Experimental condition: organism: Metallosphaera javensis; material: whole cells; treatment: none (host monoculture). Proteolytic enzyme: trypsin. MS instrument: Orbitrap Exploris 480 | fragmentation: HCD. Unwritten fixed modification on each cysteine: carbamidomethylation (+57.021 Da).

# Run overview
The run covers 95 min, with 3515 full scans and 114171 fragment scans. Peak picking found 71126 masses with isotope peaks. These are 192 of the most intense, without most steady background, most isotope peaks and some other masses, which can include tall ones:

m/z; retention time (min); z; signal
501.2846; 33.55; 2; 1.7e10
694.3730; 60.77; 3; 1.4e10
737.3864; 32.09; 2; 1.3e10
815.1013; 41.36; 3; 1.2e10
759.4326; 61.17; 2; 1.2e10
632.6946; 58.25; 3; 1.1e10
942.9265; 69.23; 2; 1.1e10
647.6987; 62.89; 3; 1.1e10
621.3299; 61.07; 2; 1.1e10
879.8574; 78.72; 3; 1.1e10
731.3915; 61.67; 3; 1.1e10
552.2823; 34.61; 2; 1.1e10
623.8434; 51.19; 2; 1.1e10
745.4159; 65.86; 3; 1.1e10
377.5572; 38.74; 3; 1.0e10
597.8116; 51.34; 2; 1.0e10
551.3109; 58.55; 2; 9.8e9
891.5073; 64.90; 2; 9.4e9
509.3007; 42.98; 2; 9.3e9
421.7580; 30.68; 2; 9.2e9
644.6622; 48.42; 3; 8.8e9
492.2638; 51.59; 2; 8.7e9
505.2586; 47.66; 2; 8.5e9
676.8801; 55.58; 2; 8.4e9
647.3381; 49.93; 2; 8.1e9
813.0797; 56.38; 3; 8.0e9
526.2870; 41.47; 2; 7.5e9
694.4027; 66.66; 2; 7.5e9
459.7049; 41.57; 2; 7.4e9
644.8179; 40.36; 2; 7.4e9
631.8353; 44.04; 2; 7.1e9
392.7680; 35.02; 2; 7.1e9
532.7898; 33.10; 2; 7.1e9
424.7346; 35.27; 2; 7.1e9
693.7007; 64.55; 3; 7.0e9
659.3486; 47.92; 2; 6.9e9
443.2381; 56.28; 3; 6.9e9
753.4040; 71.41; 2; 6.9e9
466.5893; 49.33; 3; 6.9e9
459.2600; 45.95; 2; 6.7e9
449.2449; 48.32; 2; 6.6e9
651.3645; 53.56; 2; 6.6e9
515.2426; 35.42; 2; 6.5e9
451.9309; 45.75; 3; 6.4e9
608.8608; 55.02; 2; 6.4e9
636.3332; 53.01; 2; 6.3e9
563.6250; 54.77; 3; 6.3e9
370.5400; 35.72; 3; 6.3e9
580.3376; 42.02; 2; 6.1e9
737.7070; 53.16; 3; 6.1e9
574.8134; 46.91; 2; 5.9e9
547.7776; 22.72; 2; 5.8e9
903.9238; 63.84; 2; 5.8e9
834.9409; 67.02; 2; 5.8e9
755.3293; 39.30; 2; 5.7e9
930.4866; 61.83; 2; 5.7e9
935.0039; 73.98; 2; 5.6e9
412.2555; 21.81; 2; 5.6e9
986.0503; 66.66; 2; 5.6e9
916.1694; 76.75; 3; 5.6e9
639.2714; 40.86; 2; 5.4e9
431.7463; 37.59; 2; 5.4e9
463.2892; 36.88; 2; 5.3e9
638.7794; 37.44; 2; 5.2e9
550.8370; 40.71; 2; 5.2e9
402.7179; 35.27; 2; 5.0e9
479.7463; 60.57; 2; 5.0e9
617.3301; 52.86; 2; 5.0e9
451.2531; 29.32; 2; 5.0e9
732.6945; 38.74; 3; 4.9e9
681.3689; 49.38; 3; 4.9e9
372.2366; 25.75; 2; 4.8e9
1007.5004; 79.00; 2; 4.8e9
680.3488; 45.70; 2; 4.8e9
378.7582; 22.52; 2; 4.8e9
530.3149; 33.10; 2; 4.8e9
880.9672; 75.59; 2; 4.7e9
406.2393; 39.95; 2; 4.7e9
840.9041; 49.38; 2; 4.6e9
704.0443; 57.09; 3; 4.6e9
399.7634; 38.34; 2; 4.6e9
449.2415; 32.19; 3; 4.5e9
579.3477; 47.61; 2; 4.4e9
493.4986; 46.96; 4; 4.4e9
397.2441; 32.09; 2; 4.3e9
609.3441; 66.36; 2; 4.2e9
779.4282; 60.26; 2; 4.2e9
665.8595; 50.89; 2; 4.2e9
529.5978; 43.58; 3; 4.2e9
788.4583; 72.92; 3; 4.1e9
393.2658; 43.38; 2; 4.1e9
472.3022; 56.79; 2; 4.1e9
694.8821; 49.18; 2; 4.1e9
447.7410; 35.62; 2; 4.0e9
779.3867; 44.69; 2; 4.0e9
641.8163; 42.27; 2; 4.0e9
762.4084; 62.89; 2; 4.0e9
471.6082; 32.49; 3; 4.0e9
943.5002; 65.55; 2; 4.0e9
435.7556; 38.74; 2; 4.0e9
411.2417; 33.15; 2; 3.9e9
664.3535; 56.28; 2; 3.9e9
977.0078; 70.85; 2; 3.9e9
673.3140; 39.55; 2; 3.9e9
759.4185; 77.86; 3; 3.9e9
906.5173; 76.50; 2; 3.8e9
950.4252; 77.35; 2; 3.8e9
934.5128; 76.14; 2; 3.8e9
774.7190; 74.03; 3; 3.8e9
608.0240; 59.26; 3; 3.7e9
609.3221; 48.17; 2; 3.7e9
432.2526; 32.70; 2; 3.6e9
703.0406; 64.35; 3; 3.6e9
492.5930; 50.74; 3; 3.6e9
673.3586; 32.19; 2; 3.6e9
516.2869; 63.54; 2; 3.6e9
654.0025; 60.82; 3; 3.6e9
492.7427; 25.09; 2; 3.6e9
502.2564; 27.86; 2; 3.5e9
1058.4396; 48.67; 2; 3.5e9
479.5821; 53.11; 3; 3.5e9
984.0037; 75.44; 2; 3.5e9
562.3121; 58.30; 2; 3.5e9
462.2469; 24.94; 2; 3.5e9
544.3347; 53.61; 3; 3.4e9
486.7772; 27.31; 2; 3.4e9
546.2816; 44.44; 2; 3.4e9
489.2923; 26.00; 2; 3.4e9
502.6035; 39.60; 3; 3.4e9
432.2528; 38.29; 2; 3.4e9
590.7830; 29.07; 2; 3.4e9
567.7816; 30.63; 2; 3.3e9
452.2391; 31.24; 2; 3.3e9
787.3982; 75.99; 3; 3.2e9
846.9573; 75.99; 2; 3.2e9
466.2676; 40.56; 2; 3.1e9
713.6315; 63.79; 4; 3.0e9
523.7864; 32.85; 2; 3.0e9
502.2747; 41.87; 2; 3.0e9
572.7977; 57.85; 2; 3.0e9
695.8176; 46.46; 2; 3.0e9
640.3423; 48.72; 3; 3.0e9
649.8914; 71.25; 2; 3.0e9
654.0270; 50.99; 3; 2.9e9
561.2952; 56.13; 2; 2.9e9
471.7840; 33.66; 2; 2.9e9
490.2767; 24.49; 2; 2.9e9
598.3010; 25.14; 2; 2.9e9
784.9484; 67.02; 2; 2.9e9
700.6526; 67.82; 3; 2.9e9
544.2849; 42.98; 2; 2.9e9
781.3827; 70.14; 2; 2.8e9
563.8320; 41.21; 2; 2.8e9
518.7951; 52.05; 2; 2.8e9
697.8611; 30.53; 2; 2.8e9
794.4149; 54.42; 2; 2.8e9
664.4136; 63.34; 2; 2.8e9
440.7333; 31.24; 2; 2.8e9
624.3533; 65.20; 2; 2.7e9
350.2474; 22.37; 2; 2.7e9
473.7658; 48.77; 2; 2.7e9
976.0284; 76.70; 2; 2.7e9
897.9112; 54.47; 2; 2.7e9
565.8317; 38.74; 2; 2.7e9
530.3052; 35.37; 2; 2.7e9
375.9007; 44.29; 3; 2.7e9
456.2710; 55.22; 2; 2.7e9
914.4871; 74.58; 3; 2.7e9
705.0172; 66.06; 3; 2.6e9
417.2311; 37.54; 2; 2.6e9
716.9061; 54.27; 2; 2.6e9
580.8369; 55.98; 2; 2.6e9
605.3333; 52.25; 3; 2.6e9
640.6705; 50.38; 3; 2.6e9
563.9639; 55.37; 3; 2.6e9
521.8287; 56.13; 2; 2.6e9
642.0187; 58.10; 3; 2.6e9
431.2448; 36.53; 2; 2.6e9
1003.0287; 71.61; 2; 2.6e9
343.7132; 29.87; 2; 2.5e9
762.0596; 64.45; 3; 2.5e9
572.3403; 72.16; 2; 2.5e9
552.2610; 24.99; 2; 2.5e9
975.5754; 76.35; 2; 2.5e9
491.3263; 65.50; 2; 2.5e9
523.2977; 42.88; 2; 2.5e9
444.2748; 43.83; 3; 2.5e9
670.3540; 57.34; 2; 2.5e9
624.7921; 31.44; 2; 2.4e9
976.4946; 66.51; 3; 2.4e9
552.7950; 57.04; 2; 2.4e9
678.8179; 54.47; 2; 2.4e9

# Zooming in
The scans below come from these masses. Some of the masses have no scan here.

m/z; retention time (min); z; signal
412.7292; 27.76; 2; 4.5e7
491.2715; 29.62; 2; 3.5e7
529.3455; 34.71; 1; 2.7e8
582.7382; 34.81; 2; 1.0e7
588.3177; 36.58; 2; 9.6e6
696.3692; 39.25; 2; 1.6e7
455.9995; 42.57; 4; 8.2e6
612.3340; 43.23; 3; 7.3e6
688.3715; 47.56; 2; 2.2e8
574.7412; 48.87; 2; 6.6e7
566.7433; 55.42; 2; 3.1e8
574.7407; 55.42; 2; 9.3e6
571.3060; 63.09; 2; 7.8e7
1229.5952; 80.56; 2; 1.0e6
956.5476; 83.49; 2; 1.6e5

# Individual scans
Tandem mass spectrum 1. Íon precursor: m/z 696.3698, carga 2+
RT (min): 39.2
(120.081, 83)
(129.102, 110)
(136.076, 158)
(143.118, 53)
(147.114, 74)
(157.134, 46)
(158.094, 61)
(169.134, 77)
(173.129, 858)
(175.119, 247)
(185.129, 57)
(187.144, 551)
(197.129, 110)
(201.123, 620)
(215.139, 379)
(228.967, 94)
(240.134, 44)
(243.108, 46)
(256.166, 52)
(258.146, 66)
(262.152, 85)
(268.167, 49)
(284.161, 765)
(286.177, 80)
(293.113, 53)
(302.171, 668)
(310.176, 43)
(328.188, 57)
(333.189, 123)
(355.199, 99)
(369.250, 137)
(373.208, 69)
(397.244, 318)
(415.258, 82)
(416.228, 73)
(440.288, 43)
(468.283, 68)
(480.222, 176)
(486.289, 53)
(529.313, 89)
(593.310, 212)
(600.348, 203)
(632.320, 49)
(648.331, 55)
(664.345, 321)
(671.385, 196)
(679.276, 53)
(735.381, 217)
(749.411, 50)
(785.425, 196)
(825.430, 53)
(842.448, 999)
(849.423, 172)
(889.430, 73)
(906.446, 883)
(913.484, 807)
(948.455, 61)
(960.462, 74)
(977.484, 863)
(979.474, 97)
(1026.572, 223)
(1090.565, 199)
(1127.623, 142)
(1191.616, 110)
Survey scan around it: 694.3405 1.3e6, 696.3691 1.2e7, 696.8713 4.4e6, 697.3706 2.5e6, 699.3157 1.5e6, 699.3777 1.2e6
Shortlist:
  SLTLAGNAAIM[+15.9949]ASR, probability 99%
What each peak is: 175.119 = y_1, 262.152 = y_2, 333.189 = y_3, 480.222 = y_4, 593.310 = y_5, 664.345 = y_6, 735.381 = y_7, 849.423 = y_8, 906.446 = y_9, 977.484 = y_10, 1090.565 = y_11, 1191.616 = y_12, 201.123 = b_2, 302.171 = b_3, 415.258 = b_4, 486.289 = b_5, 158.094 = y_1-NH3, 416.228 = y_4-CH4SO, 529.313 = y_5-CH4SO, 600.348 = y_6-CH4SO, 671.385 = y_7-CH4SO, 785.425 = y_8-CH4SO, 842.448 = y_9-CH4SO, 913.484 = y_10-CH4SO, 960.462 = y_10-NH3, 1026.572 = y_11-CH4SO, 1127.623 = y_12-CH4SO, 284.161 = b_3-H2O, 397.244 = b_4-H2O, 468.283 = b_5-H2O, 173.129 = a_2, 157.134 = internal LA-CO, 185.129 = internal LA, 187.144 = internal LT-CO, 197.129 = internal LT-H2O, 215.139 = internal LT, 243.108 = internal AGN, 256.166 = internal AAI, 268.167 = internal TLA-H2O, 286.177 = internal TLA

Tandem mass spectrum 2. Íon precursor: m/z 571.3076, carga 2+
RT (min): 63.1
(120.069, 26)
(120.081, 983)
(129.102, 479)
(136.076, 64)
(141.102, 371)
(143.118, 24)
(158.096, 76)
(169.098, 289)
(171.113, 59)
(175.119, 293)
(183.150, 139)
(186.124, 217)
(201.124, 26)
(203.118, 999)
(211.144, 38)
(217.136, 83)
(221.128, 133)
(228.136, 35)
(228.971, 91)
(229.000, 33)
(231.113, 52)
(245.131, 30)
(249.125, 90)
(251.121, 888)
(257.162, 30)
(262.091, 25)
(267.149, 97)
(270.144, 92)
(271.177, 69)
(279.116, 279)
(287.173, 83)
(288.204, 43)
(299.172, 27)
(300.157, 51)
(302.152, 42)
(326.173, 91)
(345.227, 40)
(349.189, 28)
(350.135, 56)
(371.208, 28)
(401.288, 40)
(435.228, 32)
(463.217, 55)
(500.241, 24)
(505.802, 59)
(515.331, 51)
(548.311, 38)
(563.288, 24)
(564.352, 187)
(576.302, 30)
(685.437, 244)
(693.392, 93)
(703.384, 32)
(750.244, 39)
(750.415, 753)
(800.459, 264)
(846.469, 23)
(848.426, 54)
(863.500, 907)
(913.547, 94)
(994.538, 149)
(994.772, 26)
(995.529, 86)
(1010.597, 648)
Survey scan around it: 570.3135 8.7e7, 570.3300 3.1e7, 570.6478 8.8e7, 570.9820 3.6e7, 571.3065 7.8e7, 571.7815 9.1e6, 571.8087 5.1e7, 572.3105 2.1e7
Shortlist:
  FMLGEYIIR, probability 99%
What each peak is: 175.119 = y_1, 288.204 = y_2, 401.288 = y_3, 564.352 = y_4, 693.392 = y_5, 750.415 = y_6, 863.500 = y_7, 994.538 = y_8, 279.116 = b_2, 271.177 = y_2-NH3, 846.469 = y_7-NH3, 251.121 = a_2, 143.118 = internal LG-CO, 171.113 = internal LG, 217.136 = internal ML-CO, 245.131 = internal ML, 300.157 = internal LGE, 302.152 = internal MLG, 350.135 = internal GEY, 463.217 = internal LGEY, 120.081 = imm(F), 136.076 = imm(Y)

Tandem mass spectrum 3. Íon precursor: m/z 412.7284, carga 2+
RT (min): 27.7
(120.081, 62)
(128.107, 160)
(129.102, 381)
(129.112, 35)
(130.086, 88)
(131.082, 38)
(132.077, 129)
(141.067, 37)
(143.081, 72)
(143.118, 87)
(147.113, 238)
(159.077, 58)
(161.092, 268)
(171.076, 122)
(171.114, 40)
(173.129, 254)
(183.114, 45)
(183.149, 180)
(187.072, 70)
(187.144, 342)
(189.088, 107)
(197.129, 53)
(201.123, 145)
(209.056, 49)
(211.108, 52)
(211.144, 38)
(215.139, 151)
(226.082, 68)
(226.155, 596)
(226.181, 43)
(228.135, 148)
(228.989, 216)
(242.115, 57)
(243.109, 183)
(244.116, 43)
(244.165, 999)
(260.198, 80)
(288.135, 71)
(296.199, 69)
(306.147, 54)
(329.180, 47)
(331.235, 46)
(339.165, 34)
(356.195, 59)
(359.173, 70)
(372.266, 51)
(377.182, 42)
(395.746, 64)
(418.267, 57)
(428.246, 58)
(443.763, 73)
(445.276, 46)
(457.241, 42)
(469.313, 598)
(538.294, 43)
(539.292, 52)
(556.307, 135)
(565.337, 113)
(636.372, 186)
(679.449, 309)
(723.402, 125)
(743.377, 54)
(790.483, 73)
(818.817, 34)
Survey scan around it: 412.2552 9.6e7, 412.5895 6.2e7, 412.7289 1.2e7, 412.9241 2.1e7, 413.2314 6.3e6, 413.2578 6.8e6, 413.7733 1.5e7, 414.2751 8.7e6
Shortlist:
  TSAFSAIK, probability 99%
What each peak is: 147.113 = y_1, 260.198 = y_2, 331.235 = y_3, 418.267 = y_4, 565.337 = y_5, 636.372 = y_6, 723.402 = y_7, 189.088 = b_2, 129.102 = y_1-H2O, 130.086 = y_1-NH3, 201.123 = y_4-NH3++, 171.076 = b_2-H2O, 242.115 = b_3-H2O, 161.092 = a_2, 288.135 = internal SAF-H2O, 306.147 = internal SAF, 377.182 = internal AFSA, 120.081 = imm(F)

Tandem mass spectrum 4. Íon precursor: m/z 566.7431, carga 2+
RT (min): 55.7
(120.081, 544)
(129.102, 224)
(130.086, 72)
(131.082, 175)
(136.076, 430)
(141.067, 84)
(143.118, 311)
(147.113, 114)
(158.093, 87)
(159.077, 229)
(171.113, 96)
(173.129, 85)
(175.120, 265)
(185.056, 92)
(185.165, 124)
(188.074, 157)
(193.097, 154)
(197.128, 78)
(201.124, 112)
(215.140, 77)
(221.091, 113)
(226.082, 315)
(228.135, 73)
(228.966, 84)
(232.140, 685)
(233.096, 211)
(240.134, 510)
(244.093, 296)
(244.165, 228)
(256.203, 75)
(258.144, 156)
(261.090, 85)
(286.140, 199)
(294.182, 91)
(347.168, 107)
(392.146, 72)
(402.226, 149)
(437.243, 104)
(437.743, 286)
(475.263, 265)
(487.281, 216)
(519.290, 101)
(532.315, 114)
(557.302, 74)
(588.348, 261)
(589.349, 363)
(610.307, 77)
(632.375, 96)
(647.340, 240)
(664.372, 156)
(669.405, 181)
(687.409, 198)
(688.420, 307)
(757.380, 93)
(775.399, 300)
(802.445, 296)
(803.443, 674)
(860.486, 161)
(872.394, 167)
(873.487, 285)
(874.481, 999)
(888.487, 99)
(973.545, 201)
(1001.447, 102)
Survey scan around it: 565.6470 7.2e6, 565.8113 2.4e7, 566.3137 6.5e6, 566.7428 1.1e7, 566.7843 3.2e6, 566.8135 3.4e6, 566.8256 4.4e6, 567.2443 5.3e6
Shortlist:
  MEDFMNAFK, probability 99%
What each peak is: 147.113 = y_1, 294.182 = y_2, 240.134 = y_4++, 610.307 = y_5, 757.380 = y_6, 872.394 = y_7, 1001.447 = y_8, 261.090 = b_2, 129.102 = y_1-H2O, 130.086 = y_1-NH3, 233.096 = a_2, 120.081 = imm(F)

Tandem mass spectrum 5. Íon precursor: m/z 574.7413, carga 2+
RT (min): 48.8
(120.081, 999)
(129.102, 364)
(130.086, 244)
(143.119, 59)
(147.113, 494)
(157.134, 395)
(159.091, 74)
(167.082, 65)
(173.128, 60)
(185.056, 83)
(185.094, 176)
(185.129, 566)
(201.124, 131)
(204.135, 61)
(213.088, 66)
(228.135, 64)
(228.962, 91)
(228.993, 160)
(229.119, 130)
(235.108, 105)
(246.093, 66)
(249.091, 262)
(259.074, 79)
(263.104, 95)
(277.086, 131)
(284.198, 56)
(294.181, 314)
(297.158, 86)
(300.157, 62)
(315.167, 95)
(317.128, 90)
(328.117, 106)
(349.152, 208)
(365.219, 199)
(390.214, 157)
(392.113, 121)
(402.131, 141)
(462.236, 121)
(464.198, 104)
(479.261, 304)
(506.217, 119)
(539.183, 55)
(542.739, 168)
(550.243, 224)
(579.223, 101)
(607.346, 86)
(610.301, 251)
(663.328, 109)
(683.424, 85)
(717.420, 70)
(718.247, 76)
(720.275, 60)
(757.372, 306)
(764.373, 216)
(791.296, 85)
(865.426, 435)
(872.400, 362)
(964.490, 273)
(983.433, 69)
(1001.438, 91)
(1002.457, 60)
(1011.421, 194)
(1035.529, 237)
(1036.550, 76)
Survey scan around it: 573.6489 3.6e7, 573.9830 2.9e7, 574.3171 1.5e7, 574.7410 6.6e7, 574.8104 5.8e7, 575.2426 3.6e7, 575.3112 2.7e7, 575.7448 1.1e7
Against scan 4, this peptide measures about 16.00 Da heavier. Shared peaks include scan 4's y_1, y_2, y_5, y_6, y_7 and y_8. Shifted by that mass: that scan's b_2 to 277.086.
Shortlist:
  M[+15.9949]EDFMNAFK, probability 99%
What each peak is: 147.113 = y_1, 294.181 = y_2, 365.219 = y_3, 479.261 = y_4, 610.301 = y_5, 757.372 = y_6, 872.400 = y_7, 1001.438 = y_8, 277.086 = b_2, 392.113 = b_3, 539.183 = b_4, 129.102 = y_1-H2O, 130.086 = y_1-NH3, 462.236 = y_4-NH3, 983.433 = y_8-H2O, 213.088 = b_2-CH4SO, 259.074 = b_2-H2O, 328.117 = b_3-CH4SO, 249.091 = a_2, 542.739 = precursor-CH4SO++, 235.108 = internal DF-CO, 246.093 = internal MN, 263.104 = internal DF, 317.128 = internal MNA, 464.198 = internal FMNA, 120.081 = imm(F)

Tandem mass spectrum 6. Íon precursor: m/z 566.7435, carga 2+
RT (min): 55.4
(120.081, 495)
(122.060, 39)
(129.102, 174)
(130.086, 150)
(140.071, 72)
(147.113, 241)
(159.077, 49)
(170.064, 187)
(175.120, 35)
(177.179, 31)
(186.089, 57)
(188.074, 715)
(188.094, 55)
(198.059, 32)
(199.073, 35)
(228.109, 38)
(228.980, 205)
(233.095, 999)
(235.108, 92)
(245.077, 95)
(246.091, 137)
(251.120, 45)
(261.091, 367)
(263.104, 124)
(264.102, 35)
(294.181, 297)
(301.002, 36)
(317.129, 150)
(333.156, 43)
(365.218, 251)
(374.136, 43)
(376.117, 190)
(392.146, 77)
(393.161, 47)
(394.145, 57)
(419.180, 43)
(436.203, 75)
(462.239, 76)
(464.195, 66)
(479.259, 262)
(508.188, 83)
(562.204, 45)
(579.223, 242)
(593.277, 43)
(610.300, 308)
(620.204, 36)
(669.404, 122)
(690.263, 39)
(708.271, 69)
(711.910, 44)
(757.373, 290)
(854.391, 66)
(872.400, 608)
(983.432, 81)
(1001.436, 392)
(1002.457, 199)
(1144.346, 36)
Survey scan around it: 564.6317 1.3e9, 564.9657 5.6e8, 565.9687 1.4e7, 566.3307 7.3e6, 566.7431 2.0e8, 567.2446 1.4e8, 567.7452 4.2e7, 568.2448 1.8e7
The same precursor as scan 4 and at about the same time. The peaks in common include scan 4's b_2, y_1, y_2, y_5, y_6, y_7 and y_8.
Shortlist:
  MEDFMNAFK, probability 99%
What each peak is: 147.113 = y_1, 294.181 = y_2, 365.218 = y_3, 479.259 = y_4, 610.300 = y_5, 757.373 = y_6, 872.400 = y_7, 1001.436 = y_8, 261.091 = b_2, 376.117 = b_3, 129.102 = y_1-H2O, 130.086 = y_1-NH3, 462.239 = y_4-NH3, 593.277 = y_5-NH3, 854.391 = y_7-H2O, 983.432 = y_8-H2O, 233.095 = a_2, 186.089 = internal NA, 235.108 = internal DF-CO, 245.077 = internal ED, 246.091 = internal MN, 263.104 = internal DF, 317.129 = internal MNA, 333.156 = internal NAF, 374.136 = internal EDF-H2O, 392.146 = internal EDF, 393.161 = internal FMN, 394.145 = internal DFM, 464.195 = internal FMNA, 508.188 = internal DFMN, 120.081 = imm(F)

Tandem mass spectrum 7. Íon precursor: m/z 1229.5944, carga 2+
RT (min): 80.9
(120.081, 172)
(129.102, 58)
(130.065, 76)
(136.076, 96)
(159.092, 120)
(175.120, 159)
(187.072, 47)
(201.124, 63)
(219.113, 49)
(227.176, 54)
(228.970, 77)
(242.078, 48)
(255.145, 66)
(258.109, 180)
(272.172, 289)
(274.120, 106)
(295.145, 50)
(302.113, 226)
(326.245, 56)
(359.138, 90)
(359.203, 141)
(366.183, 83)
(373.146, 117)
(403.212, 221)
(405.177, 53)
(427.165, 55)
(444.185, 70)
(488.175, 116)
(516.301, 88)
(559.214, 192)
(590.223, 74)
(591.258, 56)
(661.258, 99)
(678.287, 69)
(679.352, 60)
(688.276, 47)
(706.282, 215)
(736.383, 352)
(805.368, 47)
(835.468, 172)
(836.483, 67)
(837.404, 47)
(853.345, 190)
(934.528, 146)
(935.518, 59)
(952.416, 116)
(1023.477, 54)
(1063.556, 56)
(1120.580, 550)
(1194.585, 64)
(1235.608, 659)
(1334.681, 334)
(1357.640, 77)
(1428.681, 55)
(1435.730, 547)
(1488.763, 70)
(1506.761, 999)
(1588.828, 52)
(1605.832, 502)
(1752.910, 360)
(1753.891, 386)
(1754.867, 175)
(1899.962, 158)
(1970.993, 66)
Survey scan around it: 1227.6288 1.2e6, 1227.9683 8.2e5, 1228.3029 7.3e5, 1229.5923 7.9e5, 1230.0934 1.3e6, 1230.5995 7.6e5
Shortlist:
  DWGEAFFVATVDGEVVGYIMPR, probability 99%
What each peak is: 175.120 = y_1, 272.172 = y_2, 403.212 = y_3, 516.301 = y_4, 679.352 = y_5, 736.383 = y_6, 934.528 = y_8, 1063.556 = y_9, 1120.580 = y_10, 1235.608 = y_11, 1334.681 = y_12, 1435.730 = y_13, 1506.761 = y_14, 1605.832 = y_15, 1752.910 = y_16, 1899.962 = y_17, 1970.993 = y_18, 302.113 = b_2, 359.138 = b_3, 488.175 = b_4, 559.214 = b_5, 706.282 = b_6, 853.345 = b_7, 952.416 = b_8, 1023.477 = b_9, 255.145 = y_2-NH3, 1488.763 = y_14-H2O, 1588.828 = y_15-NH3, 688.276 = b_6-H2O, 274.120 = a_2, 678.287 = a_6, 187.072 = internal GE, 201.124 = internal TV, 219.113 = internal AF, 258.109 = internal GEA, 295.145 = internal FF, 366.183 = internal AFF, 405.177 = internal GEAF, 444.185 = internal WGEA, 120.081 = imm(F), 136.076 = imm(Y), 159.092 = imm(W)

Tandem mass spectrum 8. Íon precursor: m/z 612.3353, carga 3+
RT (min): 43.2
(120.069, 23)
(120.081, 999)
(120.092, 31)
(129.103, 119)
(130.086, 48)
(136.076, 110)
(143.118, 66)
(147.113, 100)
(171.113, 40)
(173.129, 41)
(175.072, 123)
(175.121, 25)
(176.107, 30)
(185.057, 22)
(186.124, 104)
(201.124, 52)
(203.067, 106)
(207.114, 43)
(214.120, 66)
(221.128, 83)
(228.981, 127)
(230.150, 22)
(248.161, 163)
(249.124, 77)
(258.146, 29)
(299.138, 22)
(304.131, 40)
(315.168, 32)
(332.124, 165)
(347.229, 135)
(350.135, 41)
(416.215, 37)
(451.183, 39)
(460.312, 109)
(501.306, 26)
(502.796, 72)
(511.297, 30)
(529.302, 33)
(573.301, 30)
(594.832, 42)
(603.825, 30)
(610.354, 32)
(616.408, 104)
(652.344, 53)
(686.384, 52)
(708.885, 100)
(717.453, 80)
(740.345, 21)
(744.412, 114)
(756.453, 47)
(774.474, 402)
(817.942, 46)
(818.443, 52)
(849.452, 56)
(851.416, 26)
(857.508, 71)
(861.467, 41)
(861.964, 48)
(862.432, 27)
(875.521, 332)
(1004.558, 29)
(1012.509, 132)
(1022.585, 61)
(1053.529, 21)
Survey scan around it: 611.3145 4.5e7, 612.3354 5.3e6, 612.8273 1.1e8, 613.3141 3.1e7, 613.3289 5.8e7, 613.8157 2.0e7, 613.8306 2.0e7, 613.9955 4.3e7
Shortlist:
  LSFALDEEKIK[+14.0157]EGVSR, probability 15%
  LSFALDEEK[+14.0157]IKEGVSR, probability 15%
What each peak is (best match): 175.121 = y_1, 594.832 = y_10++, 652.344 = y_11++, 708.885 = y_12++, 744.412 = y_13++, 817.942 = y_14++, 861.467 = y_15++, 201.124 = b_2, 173.129 = a_2, 120.081 = imm(F), 818.443 = y_14++ isotope, 861.964 = y_15++ isotope

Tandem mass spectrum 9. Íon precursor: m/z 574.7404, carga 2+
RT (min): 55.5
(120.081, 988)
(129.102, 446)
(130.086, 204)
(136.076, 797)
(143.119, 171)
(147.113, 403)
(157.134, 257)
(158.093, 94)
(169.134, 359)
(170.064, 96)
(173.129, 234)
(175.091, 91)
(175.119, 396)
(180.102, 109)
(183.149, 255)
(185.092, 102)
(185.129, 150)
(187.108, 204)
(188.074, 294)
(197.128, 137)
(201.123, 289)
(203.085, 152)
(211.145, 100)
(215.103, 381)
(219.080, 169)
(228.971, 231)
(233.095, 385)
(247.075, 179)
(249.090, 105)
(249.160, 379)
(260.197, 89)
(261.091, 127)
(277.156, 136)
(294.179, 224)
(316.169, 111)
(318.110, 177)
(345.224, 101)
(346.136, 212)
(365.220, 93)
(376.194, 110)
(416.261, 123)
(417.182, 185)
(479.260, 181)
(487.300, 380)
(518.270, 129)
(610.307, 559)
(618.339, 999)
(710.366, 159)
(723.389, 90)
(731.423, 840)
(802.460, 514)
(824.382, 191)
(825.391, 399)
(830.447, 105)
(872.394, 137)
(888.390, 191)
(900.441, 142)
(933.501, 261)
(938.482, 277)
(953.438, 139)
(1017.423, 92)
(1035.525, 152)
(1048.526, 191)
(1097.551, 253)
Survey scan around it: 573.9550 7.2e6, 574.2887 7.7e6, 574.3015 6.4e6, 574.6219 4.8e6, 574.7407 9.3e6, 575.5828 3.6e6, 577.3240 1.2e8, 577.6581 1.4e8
The same precursor as scan 5, but 7 min later. A modification may sit on another residue here, which would move the fragments between the two sites. Shared peaks include scan 5's y_1, y_2, y_3 and y_4.
Shortlist:
  MEDFM[+15.9949]NAFK, probability 90%
  M[+15.9949]EDFMNAFK, probability 5%
What each peak is (best match): 147.113 = y_1, 294.179 = y_2, 365.220 = y_3, 479.260 = y_4, 888.390 = y_7, 1017.423 = y_8, 261.091 = b_2, 129.102 = y_1-H2O, 130.086 = y_1-NH3, 277.156 = y_2-NH3, 953.438 = y_8-CH4SO, 233.095 = a_2, 120.081 = imm(F)

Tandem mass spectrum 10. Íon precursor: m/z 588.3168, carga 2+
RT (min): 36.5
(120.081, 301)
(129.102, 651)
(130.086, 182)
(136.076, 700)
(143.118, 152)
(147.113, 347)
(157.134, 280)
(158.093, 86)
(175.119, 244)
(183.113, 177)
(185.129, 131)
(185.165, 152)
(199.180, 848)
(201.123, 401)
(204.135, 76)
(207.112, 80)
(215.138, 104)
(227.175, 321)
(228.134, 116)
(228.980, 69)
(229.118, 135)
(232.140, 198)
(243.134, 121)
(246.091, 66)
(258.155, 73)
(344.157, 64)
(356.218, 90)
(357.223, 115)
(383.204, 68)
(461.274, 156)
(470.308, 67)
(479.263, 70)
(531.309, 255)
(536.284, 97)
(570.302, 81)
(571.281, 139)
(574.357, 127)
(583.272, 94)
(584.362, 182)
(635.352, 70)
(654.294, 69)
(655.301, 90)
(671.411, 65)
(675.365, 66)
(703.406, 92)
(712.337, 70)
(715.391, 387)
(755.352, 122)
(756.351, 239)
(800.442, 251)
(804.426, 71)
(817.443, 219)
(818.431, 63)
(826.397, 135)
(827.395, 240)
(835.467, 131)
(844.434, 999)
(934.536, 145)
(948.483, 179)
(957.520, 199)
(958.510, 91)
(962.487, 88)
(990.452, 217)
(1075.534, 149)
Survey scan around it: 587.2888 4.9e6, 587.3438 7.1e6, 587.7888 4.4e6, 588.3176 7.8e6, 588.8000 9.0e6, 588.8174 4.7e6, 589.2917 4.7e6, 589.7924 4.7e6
Shortlist:
  FNAHIEVFAK, probability 55%
What each peak is: 147.113 = y_1, 712.337 = b_6, 129.102 = y_1-H2O, 130.086 = y_1-NH3, 201.123 = y_2-NH3, 120.081 = imm(F)
Probable second peptide in the scan: KLVSLVGFQGK (2+), giving 204.135 = y_2, 479.263 = y_4, 536.284 = y_5, 635.352 = y_6, 835.467 = y_8, 934.536 = y_9

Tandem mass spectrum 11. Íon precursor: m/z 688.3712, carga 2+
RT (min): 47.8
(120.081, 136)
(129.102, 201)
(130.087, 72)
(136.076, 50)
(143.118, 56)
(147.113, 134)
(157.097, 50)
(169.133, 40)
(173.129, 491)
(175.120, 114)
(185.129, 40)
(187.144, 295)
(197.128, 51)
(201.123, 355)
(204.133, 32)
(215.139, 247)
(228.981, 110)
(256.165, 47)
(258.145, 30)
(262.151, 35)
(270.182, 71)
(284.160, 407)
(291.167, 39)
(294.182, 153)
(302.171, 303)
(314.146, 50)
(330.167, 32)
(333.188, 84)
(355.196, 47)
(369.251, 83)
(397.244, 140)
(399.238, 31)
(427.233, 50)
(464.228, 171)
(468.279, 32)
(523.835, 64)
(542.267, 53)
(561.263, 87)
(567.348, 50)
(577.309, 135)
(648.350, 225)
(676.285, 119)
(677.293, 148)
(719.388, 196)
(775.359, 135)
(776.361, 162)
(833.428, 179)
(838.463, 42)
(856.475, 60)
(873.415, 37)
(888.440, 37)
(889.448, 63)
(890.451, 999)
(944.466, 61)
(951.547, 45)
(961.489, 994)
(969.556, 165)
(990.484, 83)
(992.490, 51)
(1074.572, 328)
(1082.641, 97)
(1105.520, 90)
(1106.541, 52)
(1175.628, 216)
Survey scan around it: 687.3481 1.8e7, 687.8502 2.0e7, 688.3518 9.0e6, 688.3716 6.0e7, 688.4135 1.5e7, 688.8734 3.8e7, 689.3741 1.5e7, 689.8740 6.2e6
Relative to scan 1, this peptide measures about 16.00 Da lighter. The peaks in common include that scan's b_2, b_3, y_1, y_2 and y_3. Moved by the same mass: that scan's y_4 to 464.228, y_5 to 577.309, y_6 to 648.350, y_7 to 719.388, y_8 to 833.428.
Shortlist:
  SLTLAGNAAIMASR, probability 99%
What each peak is: 175.120 = y_1, 262.151 = y_2, 333.188 = y_3, 464.228 = y_4, 577.309 = y_5, 648.350 = y_6, 719.388 = y_7, 833.428 = y_8, 890.451 = y_9, 961.489 = y_10, 1074.572 = y_11, 1175.628 = y_12, 201.123 = b_2, 302.171 = b_3, 944.466 = y_10-NH3, 284.160 = b_3-H2O, 397.244 = b_4-H2O, 468.279 = b_5-H2O, 173.129 = a_2, 185.129 = internal LA, 187.144 = internal LT-CO, 197.128 = internal LT-H2O, 215.139 = internal LT, 256.165 = internal AAI, 314.146 = internal AGNA
Probable second peptide in the scan: VGIDTLVDGEAER (2+), giving 157.097 = b_2, 270.182 = b_3, 561.263 = y_5, 676.285 = y_6, 775.359 = y_7, 888.440 = y_8

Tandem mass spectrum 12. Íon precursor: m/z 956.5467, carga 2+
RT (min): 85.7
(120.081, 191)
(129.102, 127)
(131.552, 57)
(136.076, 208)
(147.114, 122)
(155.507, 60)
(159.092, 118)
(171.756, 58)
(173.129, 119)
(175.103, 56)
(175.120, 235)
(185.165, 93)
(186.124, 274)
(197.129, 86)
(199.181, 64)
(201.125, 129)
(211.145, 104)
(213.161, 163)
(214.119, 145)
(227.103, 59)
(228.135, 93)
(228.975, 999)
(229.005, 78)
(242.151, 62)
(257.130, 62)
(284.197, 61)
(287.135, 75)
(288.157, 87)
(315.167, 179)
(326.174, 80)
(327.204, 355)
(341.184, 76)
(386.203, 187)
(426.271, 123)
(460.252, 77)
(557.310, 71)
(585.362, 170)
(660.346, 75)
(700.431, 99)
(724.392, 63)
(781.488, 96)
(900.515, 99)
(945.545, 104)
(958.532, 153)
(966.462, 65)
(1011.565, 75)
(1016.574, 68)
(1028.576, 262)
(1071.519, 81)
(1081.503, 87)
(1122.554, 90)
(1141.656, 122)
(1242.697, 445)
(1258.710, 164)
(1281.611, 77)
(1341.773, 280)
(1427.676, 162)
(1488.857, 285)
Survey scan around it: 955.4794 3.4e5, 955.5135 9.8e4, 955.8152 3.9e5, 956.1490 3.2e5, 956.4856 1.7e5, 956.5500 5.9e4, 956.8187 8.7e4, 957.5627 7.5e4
Shortlist: no confident match

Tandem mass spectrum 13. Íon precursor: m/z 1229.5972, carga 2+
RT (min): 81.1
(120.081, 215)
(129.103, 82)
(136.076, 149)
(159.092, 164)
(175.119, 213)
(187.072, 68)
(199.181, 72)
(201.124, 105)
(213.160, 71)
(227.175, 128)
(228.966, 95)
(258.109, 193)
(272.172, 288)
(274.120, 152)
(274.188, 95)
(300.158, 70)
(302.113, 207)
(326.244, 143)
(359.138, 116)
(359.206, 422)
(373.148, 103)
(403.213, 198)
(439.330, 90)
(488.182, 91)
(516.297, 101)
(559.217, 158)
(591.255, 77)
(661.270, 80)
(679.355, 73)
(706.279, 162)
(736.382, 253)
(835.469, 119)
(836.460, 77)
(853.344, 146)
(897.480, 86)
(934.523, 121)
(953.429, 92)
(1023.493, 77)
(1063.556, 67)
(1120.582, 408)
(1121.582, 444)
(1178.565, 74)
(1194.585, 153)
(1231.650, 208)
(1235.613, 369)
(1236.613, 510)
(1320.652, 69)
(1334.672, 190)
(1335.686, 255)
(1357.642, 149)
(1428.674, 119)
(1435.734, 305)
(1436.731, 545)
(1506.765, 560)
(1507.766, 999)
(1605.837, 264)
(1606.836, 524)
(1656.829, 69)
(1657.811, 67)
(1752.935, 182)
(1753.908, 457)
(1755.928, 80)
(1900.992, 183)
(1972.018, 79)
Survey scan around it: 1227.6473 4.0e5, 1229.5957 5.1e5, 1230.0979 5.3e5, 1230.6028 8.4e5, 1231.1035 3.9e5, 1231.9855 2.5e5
The same precursor as scan 7 and at about the same time. Recurring here: scan 7's y_8, y_9, y_10, y_11, y_12, y_13, y_14 and y_15.
Shortlist:
  DWGEAFFVATVDGEVVGYIMPR, probability 90%
What each peak is: 175.119 = y_1, 272.172 = y_2, 403.213 = y_3, 516.297 = y_4, 679.355 = y_5, 736.382 = y_6, 934.523 = y_8, 1063.556 = y_9, 1120.582 = y_10, 1235.613 = y_11, 1334.672 = y_12, 1435.734 = y_13, 1506.765 = y_14, 1605.837 = y_15, 302.113 = b_2, 359.138 = b_3, 488.182 = b_4, 559.217 = b_5, 706.279 = b_6, 853.344 = b_7, 274.120 = a_2, 258.109 = internal GEA, 373.148 = internal WGE, 120.081 = imm(F), 136.076 = imm(Y), 159.092 = imm(W), 1121.582 = y_10 isotope, 1236.613 = y_11 isotope, 1335.686 = y_12 isotope, 1507.766 = y_14 isotope

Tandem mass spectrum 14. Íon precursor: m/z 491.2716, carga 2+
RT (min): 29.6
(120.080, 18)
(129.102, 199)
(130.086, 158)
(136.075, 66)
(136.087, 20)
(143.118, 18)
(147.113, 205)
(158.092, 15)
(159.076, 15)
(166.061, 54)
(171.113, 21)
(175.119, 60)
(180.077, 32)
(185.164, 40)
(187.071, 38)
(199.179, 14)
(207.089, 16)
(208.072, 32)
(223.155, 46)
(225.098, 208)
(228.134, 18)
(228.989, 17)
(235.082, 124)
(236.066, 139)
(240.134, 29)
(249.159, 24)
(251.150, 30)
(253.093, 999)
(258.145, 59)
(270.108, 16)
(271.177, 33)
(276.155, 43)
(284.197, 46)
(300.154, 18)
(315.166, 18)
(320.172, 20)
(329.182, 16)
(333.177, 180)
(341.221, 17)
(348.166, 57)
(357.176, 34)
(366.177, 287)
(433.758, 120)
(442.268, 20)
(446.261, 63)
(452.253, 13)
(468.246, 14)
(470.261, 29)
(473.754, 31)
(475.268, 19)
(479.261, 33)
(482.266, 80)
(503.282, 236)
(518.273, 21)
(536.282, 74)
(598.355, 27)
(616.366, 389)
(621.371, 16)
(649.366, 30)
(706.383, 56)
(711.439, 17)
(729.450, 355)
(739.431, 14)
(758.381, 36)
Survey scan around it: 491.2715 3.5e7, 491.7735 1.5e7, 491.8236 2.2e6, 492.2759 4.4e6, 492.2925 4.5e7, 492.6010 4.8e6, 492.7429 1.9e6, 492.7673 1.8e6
Shortlist:
  HLVEVQEK, probability 90%
What each peak is: 147.113 = y_1, 276.155 = y_2, 503.282 = y_4, 251.150 = b_2, 479.261 = b_4, 240.134 = b_4++, 706.383 = b_6, 129.102 = y_1-H2O, 130.086 = y_1-NH3, 258.145 = y_2-H2O, 223.155 = a_2, 482.266 = precursor-H2O++

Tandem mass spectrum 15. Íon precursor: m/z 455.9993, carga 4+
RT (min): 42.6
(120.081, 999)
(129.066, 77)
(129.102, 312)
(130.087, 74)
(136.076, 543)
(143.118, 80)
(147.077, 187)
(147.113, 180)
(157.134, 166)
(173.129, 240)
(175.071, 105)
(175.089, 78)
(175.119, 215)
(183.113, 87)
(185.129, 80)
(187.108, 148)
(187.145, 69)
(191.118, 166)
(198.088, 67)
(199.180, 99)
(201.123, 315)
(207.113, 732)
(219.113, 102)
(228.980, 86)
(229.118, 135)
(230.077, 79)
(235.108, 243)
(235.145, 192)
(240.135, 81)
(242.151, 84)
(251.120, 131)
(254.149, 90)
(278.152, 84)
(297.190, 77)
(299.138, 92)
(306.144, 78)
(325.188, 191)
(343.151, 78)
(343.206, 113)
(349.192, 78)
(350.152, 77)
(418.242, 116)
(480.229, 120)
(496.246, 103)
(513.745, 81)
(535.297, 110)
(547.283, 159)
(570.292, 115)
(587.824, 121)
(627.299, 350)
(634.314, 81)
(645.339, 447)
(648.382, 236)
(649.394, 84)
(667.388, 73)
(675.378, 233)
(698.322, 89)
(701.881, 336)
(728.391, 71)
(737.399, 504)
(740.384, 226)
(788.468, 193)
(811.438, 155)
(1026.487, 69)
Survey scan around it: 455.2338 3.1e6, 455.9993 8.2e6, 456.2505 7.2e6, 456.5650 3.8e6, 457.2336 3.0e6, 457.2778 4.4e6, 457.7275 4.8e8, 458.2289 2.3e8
Shortlist:
  LSFALDEEKIKEGVSR, probability 99%
What each peak is: 175.119 = y_1, 418.242 = y_4, 547.283 = y_5, 675.378 = y_6, 788.468 = y_7, 587.824 = y_10++, 645.339 = y_11++, 701.881 = y_12++, 737.399 = y_13++, 201.123 = b_2, 343.206 = y_3-H2O, 728.391 = y_13-H2O++, 183.113 = b_2-H2O, 173.129 = a_2, 306.144 = internal SFA, 120.081 = imm(F)

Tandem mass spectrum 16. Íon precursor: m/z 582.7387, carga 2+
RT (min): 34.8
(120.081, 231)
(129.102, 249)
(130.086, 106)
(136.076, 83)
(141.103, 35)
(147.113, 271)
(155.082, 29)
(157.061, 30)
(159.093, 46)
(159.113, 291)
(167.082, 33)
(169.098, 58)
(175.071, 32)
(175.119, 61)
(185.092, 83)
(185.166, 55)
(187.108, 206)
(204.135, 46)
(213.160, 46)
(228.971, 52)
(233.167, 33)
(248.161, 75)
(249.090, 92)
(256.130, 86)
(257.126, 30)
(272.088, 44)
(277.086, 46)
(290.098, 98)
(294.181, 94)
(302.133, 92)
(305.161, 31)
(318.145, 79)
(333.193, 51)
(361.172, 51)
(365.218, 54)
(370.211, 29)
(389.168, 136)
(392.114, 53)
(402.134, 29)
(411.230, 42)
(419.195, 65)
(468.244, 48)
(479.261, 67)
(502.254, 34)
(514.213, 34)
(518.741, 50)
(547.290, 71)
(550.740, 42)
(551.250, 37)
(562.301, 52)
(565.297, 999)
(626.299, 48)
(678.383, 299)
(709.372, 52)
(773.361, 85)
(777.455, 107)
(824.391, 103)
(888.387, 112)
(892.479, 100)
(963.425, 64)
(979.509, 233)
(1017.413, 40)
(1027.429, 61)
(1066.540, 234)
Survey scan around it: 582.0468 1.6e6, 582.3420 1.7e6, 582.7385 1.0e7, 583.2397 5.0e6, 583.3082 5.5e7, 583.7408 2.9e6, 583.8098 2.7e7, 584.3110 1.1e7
Compared with scan 5, this peptide measures about 15.99 Da heavier. Recurring here: scan 5's b_2, b_3, y_1, y_2, y_3 and y_4. Moved by the same mass: that scan's y_5 to 626.299, y_6 to 773.361, y_7 to 888.387.
Shortlist:
  M[+15.9949]EDFM[+15.9949]NAFK, probability 99%
What each peak is: 147.113 = y_1, 294.181 = y_2, 365.218 = y_3, 479.261 = y_4, 626.299 = y_5, 773.361 = y_6, 888.387 = y_7, 277.086 = b_2, 392.114 = b_3, 129.102 = y_1-H2O, 130.086 = y_1-NH3, 562.301 = y_5-CH4SO, 709.372 = y_6-CH4SO, 824.391 = y_7-CH4SO, 249.090 = a_2, 550.740 = precursor-CH4SO++, 120.081 = imm(F)
Probable second peptide in the scan: VSSDVLPGYTK (2+), giving 187.108 = b_2, 248.161 = y_2, 389.168 = b_4, 468.244 = y_4, 565.297 = y_5, 678.383 = y_6, 777.455 = y_7, 892.479 = y_8, 979.509 = y_9, 1066.540 = y_10

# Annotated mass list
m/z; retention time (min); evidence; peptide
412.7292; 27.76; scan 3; TSAFSAIK
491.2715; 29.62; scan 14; HLVEVQEK
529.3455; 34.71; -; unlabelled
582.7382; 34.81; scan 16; M[+15.9949]EDFM[+15.9949]NAFK
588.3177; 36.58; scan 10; FNAHIEVFAK (uncertain)
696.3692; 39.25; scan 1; SLTLAGNAAIM[+15.9949]ASR
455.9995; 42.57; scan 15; LSFALDEEKIKEGVSR
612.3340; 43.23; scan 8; LSFALDEEKIK[+14.0157]EGVSR (only a guess)
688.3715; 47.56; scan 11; SLTLAGNAAIMASR
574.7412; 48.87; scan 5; M[+15.9949]EDFMNAFK
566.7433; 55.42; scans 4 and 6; MEDFMNAFK
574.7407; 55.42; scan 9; MEDFM[+15.9949]NAFK (site uncertain)
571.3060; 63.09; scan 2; FMLGEYIIR
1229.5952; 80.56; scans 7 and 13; DWGEAFFVATVDGEVVGYIMPR
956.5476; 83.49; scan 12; unlabelled